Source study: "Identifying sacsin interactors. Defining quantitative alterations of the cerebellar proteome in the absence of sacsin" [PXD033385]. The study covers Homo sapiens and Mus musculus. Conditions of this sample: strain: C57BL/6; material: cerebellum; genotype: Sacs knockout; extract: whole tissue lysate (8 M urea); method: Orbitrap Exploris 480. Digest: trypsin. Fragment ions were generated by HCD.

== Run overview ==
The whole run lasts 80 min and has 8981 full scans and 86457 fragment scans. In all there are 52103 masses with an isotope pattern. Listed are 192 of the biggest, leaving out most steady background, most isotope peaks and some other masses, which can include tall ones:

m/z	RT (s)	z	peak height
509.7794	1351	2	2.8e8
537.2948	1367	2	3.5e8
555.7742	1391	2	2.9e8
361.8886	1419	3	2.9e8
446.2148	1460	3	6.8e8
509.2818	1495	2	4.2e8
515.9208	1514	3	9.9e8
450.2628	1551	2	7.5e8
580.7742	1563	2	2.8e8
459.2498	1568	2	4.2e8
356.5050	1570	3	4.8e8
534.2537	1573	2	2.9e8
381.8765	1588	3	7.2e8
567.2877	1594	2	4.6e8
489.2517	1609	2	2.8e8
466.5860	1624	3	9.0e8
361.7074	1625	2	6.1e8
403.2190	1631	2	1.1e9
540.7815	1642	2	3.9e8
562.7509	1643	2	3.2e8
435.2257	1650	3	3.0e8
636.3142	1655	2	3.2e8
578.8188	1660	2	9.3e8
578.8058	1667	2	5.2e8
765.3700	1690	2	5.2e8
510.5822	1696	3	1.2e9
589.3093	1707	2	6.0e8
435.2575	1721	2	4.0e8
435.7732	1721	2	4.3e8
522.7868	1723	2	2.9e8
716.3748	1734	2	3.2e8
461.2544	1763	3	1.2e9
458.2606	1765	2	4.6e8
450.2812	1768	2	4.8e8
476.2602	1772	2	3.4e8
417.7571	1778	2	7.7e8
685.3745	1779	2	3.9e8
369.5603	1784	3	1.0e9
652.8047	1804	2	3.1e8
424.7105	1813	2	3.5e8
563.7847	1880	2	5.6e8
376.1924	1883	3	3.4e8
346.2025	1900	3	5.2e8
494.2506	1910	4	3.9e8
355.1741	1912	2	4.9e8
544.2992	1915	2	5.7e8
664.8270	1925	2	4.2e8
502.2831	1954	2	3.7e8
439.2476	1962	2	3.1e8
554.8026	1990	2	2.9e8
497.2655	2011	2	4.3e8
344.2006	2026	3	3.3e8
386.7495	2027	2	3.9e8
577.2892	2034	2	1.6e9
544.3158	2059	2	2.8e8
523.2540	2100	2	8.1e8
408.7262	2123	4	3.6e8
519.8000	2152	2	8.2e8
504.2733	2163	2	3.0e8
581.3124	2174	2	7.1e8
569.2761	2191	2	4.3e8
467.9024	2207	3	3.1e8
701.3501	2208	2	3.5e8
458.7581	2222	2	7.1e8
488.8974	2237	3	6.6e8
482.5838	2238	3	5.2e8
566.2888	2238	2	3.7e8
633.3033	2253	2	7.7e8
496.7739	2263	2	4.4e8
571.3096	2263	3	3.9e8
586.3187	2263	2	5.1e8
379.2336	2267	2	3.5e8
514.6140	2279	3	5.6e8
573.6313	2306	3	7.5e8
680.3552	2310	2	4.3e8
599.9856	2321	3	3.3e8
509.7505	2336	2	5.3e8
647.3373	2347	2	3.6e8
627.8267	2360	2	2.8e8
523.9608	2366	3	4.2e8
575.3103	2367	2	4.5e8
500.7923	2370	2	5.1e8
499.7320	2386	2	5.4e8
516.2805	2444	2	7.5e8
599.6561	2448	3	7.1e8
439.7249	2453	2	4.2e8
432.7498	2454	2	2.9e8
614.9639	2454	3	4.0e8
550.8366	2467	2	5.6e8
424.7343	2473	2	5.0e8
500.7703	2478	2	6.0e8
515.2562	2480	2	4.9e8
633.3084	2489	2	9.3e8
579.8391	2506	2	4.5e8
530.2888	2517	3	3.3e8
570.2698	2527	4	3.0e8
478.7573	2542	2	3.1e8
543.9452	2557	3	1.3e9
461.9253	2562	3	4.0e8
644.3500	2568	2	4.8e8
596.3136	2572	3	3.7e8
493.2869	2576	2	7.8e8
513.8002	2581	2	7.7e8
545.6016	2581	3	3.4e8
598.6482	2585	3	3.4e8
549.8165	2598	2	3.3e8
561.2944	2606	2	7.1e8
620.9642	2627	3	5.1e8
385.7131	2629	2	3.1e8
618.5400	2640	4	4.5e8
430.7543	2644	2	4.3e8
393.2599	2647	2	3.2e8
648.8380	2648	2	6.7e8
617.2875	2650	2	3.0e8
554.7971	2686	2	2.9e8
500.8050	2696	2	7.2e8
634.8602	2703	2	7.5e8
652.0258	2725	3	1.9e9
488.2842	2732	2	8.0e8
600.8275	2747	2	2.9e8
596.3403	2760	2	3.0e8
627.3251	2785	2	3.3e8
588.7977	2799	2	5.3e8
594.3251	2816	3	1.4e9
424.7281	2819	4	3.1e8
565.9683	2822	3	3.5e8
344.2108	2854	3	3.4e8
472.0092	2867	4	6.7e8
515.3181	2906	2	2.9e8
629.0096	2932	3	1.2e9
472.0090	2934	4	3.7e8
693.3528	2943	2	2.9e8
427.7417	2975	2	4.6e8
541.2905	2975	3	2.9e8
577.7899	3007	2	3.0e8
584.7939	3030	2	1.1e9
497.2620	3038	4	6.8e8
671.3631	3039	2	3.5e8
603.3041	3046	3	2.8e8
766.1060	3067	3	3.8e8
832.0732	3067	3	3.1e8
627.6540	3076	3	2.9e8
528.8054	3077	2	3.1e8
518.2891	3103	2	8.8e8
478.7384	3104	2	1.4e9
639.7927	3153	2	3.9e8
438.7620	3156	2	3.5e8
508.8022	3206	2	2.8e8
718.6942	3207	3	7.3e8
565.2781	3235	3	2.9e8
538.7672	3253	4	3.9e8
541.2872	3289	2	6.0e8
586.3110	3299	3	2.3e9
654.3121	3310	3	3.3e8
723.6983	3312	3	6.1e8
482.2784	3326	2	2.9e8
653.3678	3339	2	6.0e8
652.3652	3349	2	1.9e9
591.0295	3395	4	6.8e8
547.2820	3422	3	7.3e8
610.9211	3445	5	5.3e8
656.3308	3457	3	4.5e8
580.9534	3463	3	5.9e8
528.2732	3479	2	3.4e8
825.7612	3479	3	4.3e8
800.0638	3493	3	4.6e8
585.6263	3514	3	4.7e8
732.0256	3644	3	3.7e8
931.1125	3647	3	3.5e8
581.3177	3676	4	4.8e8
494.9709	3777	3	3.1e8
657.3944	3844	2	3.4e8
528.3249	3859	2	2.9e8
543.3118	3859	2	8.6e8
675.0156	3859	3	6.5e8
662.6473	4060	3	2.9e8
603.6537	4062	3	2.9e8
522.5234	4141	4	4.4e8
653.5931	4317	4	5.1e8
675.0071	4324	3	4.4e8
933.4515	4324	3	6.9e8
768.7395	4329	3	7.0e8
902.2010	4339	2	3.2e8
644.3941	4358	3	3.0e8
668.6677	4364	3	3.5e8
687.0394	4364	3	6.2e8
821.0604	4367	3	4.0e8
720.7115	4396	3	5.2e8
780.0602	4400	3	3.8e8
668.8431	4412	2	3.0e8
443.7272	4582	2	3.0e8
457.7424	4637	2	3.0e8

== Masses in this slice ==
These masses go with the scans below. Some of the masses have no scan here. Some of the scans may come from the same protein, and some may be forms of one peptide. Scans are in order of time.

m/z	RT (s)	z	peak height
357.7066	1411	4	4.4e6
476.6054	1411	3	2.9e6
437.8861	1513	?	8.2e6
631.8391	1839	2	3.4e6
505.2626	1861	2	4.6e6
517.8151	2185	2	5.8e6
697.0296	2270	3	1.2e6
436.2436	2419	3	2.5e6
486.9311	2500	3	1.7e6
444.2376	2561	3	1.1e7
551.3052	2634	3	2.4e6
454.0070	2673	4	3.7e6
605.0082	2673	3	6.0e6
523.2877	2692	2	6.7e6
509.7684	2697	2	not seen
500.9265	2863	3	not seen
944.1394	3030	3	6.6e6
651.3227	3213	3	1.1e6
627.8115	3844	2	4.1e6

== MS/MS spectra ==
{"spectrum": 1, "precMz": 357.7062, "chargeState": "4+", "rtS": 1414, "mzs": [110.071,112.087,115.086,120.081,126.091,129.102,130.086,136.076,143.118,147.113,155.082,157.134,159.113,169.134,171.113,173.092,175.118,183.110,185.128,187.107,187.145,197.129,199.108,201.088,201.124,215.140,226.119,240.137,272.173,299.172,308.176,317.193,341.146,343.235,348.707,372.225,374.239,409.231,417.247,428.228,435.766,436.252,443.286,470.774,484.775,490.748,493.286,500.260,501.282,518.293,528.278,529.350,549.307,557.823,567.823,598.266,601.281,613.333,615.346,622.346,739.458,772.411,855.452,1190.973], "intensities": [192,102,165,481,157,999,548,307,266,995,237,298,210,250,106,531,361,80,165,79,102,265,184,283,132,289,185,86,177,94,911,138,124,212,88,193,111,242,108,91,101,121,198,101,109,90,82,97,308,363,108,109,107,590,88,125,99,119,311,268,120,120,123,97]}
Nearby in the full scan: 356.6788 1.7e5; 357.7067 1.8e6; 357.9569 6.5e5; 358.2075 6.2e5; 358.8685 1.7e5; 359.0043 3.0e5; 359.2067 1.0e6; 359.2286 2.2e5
Matched peaks:
147.113 → y1+ +K
343.235 → y3+ +PV
435.766 → y7++
501.282 → y8++ +M
557.823 → y9++ +I
372.225 → y9+++
622.346 → y10++ +E
185.128 → b2+ +LA
129.102 → y1-H2O+
130.086 → y1-NH3+
739.458 → y6-NH3+
549.307 → y9-NH3++
613.333 → y10-H2O++
157.134 → a2+
112.087 → imm. R-NH3
Best match: LAEIMNRKEPVK
Estimated confidence: near certain
From: Rho-associated protein kinase 2 (Rock2, P70336)

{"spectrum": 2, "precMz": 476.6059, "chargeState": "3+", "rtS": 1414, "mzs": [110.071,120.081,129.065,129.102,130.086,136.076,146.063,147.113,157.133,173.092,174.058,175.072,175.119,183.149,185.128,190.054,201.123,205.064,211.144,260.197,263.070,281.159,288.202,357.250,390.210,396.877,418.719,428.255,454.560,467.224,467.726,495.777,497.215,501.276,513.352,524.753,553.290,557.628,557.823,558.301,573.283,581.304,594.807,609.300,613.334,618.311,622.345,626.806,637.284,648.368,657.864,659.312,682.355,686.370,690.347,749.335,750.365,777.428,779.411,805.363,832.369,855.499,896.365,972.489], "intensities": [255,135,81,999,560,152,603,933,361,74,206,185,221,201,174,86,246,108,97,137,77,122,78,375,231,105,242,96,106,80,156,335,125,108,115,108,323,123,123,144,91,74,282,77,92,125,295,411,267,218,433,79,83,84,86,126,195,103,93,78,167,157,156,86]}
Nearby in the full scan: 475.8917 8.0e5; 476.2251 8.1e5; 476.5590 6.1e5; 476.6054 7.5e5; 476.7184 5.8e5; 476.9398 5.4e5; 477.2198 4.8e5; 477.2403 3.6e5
Same neutral mass as scan 1, in a different charge state and at about the same time. Shared peaks include scan 1's b2+, y1+, y8++, y9++ and y10++.
Matched peaks:
147.113 → y1+ +K
501.276 → y8++
557.823 → y9++ +I
622.345 → y10++ +E
657.864 → y11++ +A
185.128 → b2+ +LA
558.301 → b5+ +EIM
129.102 → y1-H2O+
130.086 → y1-NH3+
613.334 → y10-H2O++
157.133 → a2+
Best match: LAEIMNRKEPVK
Estimated confidence: near certain
From: Rho-associated protein kinase 2 (Rock2, P70336)

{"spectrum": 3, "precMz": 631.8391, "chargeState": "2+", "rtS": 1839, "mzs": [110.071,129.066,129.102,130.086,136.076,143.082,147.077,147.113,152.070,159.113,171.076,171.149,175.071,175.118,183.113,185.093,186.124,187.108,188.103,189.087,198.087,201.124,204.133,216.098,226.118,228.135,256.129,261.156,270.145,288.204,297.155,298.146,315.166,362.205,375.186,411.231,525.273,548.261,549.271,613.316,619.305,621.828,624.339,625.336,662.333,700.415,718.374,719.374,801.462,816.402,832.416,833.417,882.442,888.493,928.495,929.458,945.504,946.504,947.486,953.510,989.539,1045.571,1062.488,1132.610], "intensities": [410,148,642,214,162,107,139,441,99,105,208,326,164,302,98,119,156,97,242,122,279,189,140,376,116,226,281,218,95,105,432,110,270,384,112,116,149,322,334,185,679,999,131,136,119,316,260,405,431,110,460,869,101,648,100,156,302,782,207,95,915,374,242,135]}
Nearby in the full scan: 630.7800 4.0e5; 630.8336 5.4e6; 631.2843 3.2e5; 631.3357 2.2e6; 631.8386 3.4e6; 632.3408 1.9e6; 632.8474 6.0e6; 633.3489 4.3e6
Matched peaks:
175.118 → y1+ +R
288.204 → y2+ +L
700.415 → y6+
801.462 → y7+ +T
888.493 → y8+ +S
989.539 → y9+ +T
175.071 → b2+ +SS
375.186 → b4+ +VT
256.129 → b3-H2O+
147.077 → a2+
Best match: SSVTSTGNQLLR
Estimated confidence: near certain
From: Nesprin-1 (Syne1, Q6ZWR6)
Likely also present: QSVLNVAGETGGK, 2+, precursor 630.33. Ions: y1+ 147.113, y2+ 204.133, b2+ 216.098, y3+ 261.156, b3+ 315.166, y4+ 362.205, y7+ 619.305, y8+ 718.374, y9+ 832.416, y10+ 945.504

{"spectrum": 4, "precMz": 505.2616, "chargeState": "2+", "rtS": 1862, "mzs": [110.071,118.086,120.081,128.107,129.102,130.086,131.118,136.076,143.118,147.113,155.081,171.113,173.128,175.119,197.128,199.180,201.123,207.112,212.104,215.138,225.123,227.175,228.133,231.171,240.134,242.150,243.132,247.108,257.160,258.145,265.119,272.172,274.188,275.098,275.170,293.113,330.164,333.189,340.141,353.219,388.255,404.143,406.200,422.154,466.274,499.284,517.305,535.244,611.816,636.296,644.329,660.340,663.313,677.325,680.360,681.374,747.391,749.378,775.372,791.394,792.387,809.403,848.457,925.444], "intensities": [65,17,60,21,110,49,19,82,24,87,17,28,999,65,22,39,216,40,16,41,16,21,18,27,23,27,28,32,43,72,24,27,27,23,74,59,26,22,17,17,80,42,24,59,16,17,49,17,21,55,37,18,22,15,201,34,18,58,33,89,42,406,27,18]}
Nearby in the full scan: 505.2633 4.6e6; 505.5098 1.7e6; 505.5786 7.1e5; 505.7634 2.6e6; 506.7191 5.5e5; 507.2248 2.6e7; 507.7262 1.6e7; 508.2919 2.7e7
Matched peaks:
147.113 → y1+ +K
275.170 → y2+ +Q
388.255 → y3+ +L
680.360 → y5+ +YE
809.403 → y6+ +E
201.123 → b2+ +SL
330.164 → b3+ +E
129.102 → y1-H2O+
130.086 → y1-NH3+
257.160 → y2-H2O+
258.145 → y2-NH3+
499.284 → y4-H2O+
791.394 → y6-H2O+
173.128 → a2+
215.138 → LE-CO internal
225.123 → LE-H2O internal
242.150 → LQ internal
243.132 → LE internal
265.119 → EY-CO internal
293.113 → EY internal
404.143 → EYE-H2O internal
406.200 → LEY internal
422.154 → EYE internal
136.076 → imm. Y
Best match: SLEYELQK
Estimated confidence: near certain
From: Nesprin-1 (Syne1, Q6ZWR6)

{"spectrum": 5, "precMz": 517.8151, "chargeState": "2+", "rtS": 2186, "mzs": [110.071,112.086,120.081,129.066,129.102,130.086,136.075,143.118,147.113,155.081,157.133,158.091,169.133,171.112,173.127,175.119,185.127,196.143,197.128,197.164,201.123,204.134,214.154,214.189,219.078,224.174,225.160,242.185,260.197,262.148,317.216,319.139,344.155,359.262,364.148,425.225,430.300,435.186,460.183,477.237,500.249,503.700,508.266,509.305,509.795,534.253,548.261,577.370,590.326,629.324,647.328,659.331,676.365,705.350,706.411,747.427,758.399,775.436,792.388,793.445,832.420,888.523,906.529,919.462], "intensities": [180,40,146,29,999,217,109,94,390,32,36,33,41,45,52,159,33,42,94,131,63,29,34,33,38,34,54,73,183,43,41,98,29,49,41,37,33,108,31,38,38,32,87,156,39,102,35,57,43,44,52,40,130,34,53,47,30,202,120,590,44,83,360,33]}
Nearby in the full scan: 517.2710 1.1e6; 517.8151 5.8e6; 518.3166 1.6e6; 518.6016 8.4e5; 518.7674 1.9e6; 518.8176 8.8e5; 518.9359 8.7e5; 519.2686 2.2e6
Matched peaks:
147.113 → y1+ +K
260.197 → y2+ +L
359.262 → y3+ +V
430.300 → y4+ +A
577.370 → y5+ +F
706.411 → y6+ +E
793.445 → y7+ +S
906.529 → y8+ +L
242.185 → b2+ +KL
676.365 → b6+
775.436 → b7+ +V
888.523 → b8+ +L
129.102 → y1-H2O+
130.086 → y1-NH3+
224.174 → b2-H2O+
225.160 → b2-NH3+
214.189 → a2+
509.305 → p-NH3++
143.118 → AV-CO internal
171.112 → AV internal
173.127 → LS-CO internal
201.123 → LS internal
364.148 → SEF internal
435.186 → SEFA internal
477.237 → LSEF internal
120.081 → imm. F
Best match: KLSEFAVLK
Estimated confidence: near certain
From: Nesprin-1 (Syne1, Q6ZWR6)

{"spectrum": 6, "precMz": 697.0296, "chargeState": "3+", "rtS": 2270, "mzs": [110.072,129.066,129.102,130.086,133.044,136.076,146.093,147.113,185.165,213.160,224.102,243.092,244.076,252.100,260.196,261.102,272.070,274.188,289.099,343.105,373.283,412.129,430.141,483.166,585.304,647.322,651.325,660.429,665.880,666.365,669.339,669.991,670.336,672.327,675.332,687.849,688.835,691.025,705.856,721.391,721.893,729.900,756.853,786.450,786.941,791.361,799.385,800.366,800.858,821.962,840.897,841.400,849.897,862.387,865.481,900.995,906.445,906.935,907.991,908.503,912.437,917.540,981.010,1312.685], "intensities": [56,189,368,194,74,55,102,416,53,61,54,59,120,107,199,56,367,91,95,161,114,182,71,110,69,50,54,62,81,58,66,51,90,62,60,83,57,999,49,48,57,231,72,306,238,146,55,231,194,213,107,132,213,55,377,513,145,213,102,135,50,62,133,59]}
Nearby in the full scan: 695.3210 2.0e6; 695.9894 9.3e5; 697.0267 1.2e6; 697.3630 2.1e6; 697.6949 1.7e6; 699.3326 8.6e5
Matched peaks:
147.113 → y1+ +K
260.196 → y2+ +L
373.283 → y3+ +L
660.429 → y6+ +TSV
917.540 → y8+ +EQ
665.880 → y11++ +RQE
729.900 → y12++ +Q
786.450 → y13++ +I
821.962 → y14++ +A
865.481 → y15++ +S
900.995 → y16++ +A
981.010 → y17++ +C[Carbamidomethyl]
289.099 → b2+ +QC[Carbamidomethyl]
129.102 → y1-H2O+
130.086 → y1-NH3+
721.391 → y12-NH3++
272.070 → b2-NH3+
343.105 → b3-NH3+
430.141 → b4-NH3+
756.853 → b13-H2O++
800.366 → b14-H2O++
800.858 → b14-NH3++
849.897 → b15-H2O++
906.445 → b16-H2O++
906.935 → b16-NH3++
261.102 → a2+
691.025 → p-H2O+++
185.165 → VL-CO internal
213.160 → VL internal
133.044 → imm. C(cam)
721.893 → y12-NH3++ iso1
Best match: QC[Carbamidomethyl]ASAIQRQEEQTSVLLK
Estimated confidence: near certain
From: Nesprin-1 (Syne1, Q6ZWR6)

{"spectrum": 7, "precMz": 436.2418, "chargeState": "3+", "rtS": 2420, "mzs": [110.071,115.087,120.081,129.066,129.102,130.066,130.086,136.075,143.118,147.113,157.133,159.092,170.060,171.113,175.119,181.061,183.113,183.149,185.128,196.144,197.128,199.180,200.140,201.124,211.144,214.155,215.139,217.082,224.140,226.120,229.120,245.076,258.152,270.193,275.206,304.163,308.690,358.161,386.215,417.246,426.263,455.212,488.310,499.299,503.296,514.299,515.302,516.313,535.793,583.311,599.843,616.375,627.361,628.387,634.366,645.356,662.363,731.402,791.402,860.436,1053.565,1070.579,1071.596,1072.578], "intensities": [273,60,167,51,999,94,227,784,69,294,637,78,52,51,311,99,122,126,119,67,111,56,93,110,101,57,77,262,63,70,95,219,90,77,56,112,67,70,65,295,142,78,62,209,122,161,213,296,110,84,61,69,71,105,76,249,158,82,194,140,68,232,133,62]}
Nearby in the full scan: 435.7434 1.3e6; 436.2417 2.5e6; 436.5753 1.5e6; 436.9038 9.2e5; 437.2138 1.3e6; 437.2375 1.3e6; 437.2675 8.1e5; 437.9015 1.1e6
Matched peaks:
175.119 → y1+ +R
304.163 → y2+ +E
417.246 → y3+ +L
516.313 → y4+ +V
645.356 → y5+ +E
386.215 → b3+ +QRT
499.299 → b4+ +L
662.363 → b5+ +Y
791.402 → b6+ +E
634.366 → a5+
136.075 → imm. Y
Best match: QRTLYEVLER
Estimated confidence: near certain
From: Nesprin-1 (Syne1, Q6ZWR6)
Likely also present: ALDEIKPLEDLNNKK, 4+, precursor 435.74. Ions: y1+ 147.113, b2+ 185.128, y2+ 275.206, y4+ 503.296, y5+ 616.375, y6+ 731.402, y9+ 1070.579

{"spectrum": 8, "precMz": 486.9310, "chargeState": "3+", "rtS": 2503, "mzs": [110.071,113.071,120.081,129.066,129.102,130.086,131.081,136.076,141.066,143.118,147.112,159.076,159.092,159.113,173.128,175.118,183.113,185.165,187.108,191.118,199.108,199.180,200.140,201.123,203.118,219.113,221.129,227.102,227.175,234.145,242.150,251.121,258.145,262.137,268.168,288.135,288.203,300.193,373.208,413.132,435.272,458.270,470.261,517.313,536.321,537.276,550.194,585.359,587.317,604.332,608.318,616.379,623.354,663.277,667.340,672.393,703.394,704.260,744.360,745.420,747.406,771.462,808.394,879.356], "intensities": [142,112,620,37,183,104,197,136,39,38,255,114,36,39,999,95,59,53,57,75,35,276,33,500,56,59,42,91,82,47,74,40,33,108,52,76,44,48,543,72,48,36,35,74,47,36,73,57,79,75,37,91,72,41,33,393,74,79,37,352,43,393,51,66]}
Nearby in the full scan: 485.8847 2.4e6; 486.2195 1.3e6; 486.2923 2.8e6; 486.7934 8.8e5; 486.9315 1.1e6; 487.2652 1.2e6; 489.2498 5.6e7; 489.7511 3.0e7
Matched peaks:
147.112 → y1+ +K
234.145 → y2+ +S
604.332 → y5+ +QEL
703.394 → y6+ +V
242.150 → b2+ +LQ
470.261 → b4+ +VE
129.102 → y1-H2O+
130.086 → y1-NH3+
667.340 → b6-H2O+
Best match: LQVEQSAVQELSK
Estimated confidence: very likely
From: Nesprin-1 (Syne1, Q6ZWR6)
Likely also present: SGSHGYDMSTFIR, 3+, precursor 486.55. Ions: y1+ 175.118, y2+ 288.203, y3+ 435.272, y4+ 536.321, y5+ 623.354, b7+ 704.260

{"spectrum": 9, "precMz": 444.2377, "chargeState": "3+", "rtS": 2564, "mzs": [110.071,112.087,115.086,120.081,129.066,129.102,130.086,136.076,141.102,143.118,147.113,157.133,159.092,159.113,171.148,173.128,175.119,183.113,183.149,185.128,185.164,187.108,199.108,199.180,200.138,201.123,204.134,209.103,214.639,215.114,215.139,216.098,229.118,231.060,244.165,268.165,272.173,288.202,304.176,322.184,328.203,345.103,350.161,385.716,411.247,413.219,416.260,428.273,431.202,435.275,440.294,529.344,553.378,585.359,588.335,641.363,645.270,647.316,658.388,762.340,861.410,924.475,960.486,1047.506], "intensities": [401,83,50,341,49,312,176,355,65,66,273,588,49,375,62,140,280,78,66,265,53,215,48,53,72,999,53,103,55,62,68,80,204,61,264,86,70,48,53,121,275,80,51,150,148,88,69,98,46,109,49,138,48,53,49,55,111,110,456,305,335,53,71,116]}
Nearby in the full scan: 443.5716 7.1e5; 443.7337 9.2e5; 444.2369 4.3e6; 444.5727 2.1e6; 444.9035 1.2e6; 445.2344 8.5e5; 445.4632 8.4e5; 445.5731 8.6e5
Matched peaks:
147.113 → y1+ +K
413.219 → y3+ +HE
647.316 → y5+ +SF
762.340 → y6+ +D
861.410 → y7+ +V
431.202 → y7++
960.486 → y8+ +V
1047.506 → y9+ +S
185.128 → b2+ +AL
129.102 → y1-H2O+
130.086 → y1-NH3+
157.133 → a2+
110.071 → imm. H
120.081 → imm. F
Best match: ALVSVVDSFHEK
Estimated confidence: near certain
From: Nesprin-1 (Syne1, Q6ZWR6)

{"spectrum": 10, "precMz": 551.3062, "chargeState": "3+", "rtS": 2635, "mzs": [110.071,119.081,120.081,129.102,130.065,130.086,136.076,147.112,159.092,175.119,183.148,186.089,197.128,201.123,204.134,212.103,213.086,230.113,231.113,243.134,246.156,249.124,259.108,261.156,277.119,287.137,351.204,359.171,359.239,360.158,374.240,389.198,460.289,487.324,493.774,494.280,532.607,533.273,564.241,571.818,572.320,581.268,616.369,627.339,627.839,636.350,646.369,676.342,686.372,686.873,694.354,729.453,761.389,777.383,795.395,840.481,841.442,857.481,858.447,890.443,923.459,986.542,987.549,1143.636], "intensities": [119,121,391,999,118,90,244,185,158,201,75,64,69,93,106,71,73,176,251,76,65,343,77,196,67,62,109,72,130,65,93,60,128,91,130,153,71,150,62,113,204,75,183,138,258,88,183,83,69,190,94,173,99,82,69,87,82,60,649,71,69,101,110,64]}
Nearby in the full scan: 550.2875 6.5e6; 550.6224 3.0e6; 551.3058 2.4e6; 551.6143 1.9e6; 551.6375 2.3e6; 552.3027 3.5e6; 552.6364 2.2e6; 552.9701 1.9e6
Matched peaks:
147.112 → y1+ +K
261.156 → y2+ +N
374.240 → y3+ +I
487.324 → y4+ +L
616.369 → y5+ +E
729.453 → y6+ +L
581.268 → b5+
694.354 → b6+ +L
795.395 → b7+ +T
923.459 → b8+ +Q
129.102 → y1-H2O+
130.086 → y1-NH3+
840.481 → y7-NH3+
564.241 → b5-NH3+
676.342 → b6-H2O+
777.383 → b7-H2O+
389.198 → b7-H2O++
110.071 → imm. H
Best match: QVHESLTQLELINK
Estimated confidence: near certain
From: Nesprin-1 (Syne1, Q6ZWR6)
Likely also present: EFTQGVKPDWTIAR, 3+, precursor 549.95. Ions: y1+ 175.119, y2+ 246.156, b2+ 277.119, y3+ 359.239, y4+ 460.289, y5+ 646.369, y7+ 858.447, y8+ 986.542

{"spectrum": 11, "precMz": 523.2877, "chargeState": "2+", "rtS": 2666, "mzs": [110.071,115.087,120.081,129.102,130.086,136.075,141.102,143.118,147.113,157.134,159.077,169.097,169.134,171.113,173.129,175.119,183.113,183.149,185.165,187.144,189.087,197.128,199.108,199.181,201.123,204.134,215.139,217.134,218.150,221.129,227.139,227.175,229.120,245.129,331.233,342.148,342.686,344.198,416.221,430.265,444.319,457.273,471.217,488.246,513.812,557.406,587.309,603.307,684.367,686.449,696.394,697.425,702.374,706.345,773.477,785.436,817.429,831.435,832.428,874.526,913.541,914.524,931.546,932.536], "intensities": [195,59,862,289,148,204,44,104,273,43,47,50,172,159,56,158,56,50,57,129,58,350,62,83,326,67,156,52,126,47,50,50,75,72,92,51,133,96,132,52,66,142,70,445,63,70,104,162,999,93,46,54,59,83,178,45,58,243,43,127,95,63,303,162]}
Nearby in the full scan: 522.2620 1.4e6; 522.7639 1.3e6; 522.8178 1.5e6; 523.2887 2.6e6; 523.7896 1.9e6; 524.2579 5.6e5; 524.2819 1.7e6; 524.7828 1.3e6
Matched peaks: none
Best match: unidentified
Seems to contain ions of: LGTSELLLAK, 2+, precursor 522.82. Ions: y1+ 147.113, b2+ 171.113, y2+ 218.150, y3+ 331.233, y4+ 444.319, y5+ 557.406, y6+ 686.449, y7+ 773.477, y8+ 874.526, y9+ 931.546

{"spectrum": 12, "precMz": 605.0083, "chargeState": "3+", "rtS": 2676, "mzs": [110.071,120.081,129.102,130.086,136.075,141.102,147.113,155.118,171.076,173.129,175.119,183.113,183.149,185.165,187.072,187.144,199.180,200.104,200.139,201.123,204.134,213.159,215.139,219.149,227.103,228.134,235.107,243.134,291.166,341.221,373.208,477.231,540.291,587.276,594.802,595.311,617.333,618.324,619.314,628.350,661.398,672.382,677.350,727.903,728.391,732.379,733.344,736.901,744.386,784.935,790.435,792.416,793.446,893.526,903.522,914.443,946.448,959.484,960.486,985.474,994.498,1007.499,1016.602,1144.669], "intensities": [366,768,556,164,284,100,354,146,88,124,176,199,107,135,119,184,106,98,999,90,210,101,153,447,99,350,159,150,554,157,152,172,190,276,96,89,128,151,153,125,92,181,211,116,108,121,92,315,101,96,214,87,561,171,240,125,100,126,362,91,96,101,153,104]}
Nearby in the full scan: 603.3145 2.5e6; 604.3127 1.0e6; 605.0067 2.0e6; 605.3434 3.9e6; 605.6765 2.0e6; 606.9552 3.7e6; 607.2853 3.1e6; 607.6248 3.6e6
Matched peaks:
147.113 → y1+ +K
540.291 → y4+ +HQQ
677.350 → y5+ +H
790.435 → y6+ +L
903.522 → y7+ +L
1016.602 → y8+ +L
1144.669 → y9+ +Q
672.382 → y11++ +AQ
736.901 → y12++ +E
793.446 → y13++ +L
228.134 → b2+ +NL
341.221 → b3+ +L
129.102 → y1-H2O+
130.086 → y1-NH3+
727.903 → y12-H2O++
728.391 → y12-NH3++
784.935 → y13-NH3++
200.139 → a2+
110.071 → imm. H
Best match: NLLEAQQLLLHHQQK
Estimated confidence: near certain
From: Nesprin-1 (Syne1, Q6ZWR6)

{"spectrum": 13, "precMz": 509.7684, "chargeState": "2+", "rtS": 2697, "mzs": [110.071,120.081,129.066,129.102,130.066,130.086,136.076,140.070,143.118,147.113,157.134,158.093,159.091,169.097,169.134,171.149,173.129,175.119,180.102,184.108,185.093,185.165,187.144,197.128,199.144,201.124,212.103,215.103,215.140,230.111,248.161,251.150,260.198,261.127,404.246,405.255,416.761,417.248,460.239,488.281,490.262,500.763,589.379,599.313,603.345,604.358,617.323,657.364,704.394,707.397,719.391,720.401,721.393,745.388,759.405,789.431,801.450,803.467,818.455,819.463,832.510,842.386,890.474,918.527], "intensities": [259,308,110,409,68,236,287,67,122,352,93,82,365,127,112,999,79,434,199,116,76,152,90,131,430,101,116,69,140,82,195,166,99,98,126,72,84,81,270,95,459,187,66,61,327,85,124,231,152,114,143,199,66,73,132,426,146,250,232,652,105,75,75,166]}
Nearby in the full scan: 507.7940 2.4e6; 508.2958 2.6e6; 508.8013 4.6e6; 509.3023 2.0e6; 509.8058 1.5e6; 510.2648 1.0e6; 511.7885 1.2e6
Matched peaks:
175.119 → y1+ +R
490.262 → y4+ +SLD
603.345 → y5+ +I
789.431 → y6+ +W
890.474 → y7+ +T
230.111 → b2+ +QT
158.093 → y1-NH3+
212.103 → b2-H2O+
500.763 → p-H2O++
159.091 → imm. W
Best match: QTWISLDR
Estimated confidence: near certain
From: Nesprin-1 (Syne1, Q6ZWR6)

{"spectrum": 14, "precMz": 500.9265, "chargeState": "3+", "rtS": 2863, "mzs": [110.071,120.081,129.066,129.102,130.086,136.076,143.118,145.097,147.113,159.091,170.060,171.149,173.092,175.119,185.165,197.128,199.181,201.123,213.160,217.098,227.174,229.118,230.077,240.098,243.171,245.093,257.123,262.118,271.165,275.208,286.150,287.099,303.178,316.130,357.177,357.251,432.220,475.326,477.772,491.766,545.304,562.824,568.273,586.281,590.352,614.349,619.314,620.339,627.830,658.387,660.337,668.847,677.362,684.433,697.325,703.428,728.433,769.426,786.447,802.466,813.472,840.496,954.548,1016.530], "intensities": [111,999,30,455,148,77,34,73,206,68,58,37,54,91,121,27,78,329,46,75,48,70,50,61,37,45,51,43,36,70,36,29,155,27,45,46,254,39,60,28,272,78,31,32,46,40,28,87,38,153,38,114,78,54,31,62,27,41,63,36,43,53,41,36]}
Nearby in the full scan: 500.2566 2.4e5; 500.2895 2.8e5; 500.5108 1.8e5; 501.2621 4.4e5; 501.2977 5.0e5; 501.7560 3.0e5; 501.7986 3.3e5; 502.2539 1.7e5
Matched peaks:
175.119 → y1+ +R
303.178 → y2+ +Q
432.220 → y3+ +E
545.304 → y4+ +I
658.387 → y5+ +L
786.447 → y6+ +Q
1016.530 → y8+ +TE
229.118 → b2+ +DI
357.177 → b3+ +Q
586.281 → b5+ +QT
286.150 → y2-NH3+
769.426 → y6-NH3+
627.830 → y10-H2O++
568.273 → b5-H2O+
201.123 → a2+
Best match: DIQQTEQLIEQR
Estimated confidence: near certain
From: Nesprin-1 (Syne1, Q6ZWR6)

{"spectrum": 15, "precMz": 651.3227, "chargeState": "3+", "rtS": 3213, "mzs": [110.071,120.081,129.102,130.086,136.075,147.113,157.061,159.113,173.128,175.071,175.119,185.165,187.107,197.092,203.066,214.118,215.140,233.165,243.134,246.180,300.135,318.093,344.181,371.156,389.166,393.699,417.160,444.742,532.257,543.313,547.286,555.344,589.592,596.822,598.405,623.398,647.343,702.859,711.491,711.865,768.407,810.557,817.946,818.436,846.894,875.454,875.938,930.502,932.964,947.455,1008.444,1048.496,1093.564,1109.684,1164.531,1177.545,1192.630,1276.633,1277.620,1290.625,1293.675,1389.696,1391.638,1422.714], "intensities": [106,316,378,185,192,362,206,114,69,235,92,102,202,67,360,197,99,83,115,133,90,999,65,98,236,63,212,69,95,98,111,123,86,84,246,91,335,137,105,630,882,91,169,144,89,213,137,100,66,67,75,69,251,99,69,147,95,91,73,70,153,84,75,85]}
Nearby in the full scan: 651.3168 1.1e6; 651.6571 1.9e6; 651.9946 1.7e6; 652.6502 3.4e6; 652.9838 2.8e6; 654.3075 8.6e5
Matched peaks:
147.113 → y1+ +K
246.180 → y2+ +V
930.502 → y8+
1093.564 → y9+ +Y
547.286 → y9++
1192.630 → y10+ +V
596.822 → y10++
1293.675 → y11+ +T
647.343 → y11++
1422.714 → y12+ +E
711.865 → y12++
768.407 → y13++ +I
817.946 → y14++ +V
875.454 → y15++ +D
932.964 → y16++ +D
203.066 → b2+ +SD
318.093 → b3+ +D
417.160 → b4+ +V
129.102 → y1-H2O+
130.086 → y1-NH3+
702.859 → y12-H2O++
175.071 → a2+
389.166 → a4+
215.140 → IE-CO internal
243.134 → IE internal
344.181 → IET internal
136.075 → imm. Y
Best match: SDDVIETVYNDRGEIVK
Estimated confidence: near certain
From: Rho guanine nucleotide exchange factor 10 (Arhgef10, Q8C033)

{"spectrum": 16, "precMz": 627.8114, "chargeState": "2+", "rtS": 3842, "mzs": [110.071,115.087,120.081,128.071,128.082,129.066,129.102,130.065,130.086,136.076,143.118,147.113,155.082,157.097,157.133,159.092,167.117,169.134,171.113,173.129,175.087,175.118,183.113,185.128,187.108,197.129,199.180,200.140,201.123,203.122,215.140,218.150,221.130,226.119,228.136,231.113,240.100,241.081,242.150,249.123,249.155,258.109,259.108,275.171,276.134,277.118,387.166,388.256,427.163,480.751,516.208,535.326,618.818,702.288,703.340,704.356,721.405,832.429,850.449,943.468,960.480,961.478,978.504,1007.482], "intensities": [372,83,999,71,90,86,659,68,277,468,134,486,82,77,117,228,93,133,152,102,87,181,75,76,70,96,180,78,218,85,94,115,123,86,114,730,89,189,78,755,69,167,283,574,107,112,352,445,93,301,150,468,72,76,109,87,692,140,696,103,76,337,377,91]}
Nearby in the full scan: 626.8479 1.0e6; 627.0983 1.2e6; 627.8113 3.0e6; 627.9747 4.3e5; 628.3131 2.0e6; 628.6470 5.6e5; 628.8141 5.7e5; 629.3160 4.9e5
Matched peaks:
147.113 → y1+ +K
218.150 → y2+ +A
275.171 → y3+ +G
388.256 → y4+ +L
535.326 → y5+ +F
721.405 → y6+ +W
850.449 → y7+ +E
978.504 → y8+ +Q
277.118 → b2+ +EF
129.102 → y1-H2O+
130.086 → y1-NH3+
200.140 → y2-H2O+
201.123 → y2-NH3+
832.429 → y7-H2O+
961.478 → y8-NH3+
480.751 → y8-H2O++
259.108 → b2-H2O+
387.166 → b3-H2O+
516.208 → b4-H2O+
702.288 → b5-H2O+
249.123 → a2+
129.066 → GA internal
143.118 → LG-CO internal
171.113 → LG internal
240.100 → QE-H2O internal
242.150 → LGA internal
258.109 → QE internal
276.134 → FQ internal
120.081 → imm. F
159.092 → imm. W
Best match: EFQEWFLGAK
Estimated confidence: near certain
From: Nesprin-1 (Syne1, Q6ZWR6)

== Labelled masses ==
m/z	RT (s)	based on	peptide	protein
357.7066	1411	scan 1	LAEIMNRKEPVK	Rock2
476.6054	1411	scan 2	LAEIMNRKEPVK	Rock2
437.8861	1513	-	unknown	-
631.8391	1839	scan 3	SSVTSTGNQLLR	Syne1
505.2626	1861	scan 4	SLEYELQK	Syne1
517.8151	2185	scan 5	KLSEFAVLK	Syne1
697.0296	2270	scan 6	QC[Carbamidomethyl]ASAIQRQEEQTSVLLK	Syne1
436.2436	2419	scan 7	QRTLYEVLER	Syne1
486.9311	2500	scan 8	LQVEQSAVQELSK	Syne1
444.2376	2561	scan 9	ALVSVVDSFHEK	Syne1
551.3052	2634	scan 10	QVHESLTQLELINK	Syne1
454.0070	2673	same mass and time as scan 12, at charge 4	NLLEAQQLLLHHQQK	Syne1
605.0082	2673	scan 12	NLLEAQQLLLHHQQK	Syne1
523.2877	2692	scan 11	unknown	-
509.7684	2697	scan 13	QTWISLDR	Syne1
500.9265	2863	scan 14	DIQQTEQLIEQR	Syne1
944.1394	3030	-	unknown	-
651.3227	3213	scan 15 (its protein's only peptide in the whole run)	SDDVIETVYNDRGEIVK	Arhgef10 (rests on one peptide)
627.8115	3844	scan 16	EFQEWFLGAK	Syne1

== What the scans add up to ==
- Scans 3, 4, 5, 6, 7, 8, 9, 10, 12, 13, 14 and 16: 12 peptides of Nesprin-1 (Syne1, Q6ZWR6). These scans cover residues 1267-1281, 2415-2424, 4028-4035, 4108-4119, 5121-5129, 5145-5156, 5964-5973, 6553-6565, 6860-6871, 7112-7119, 7253-7270 and 8051-8064 of its 8799 residues.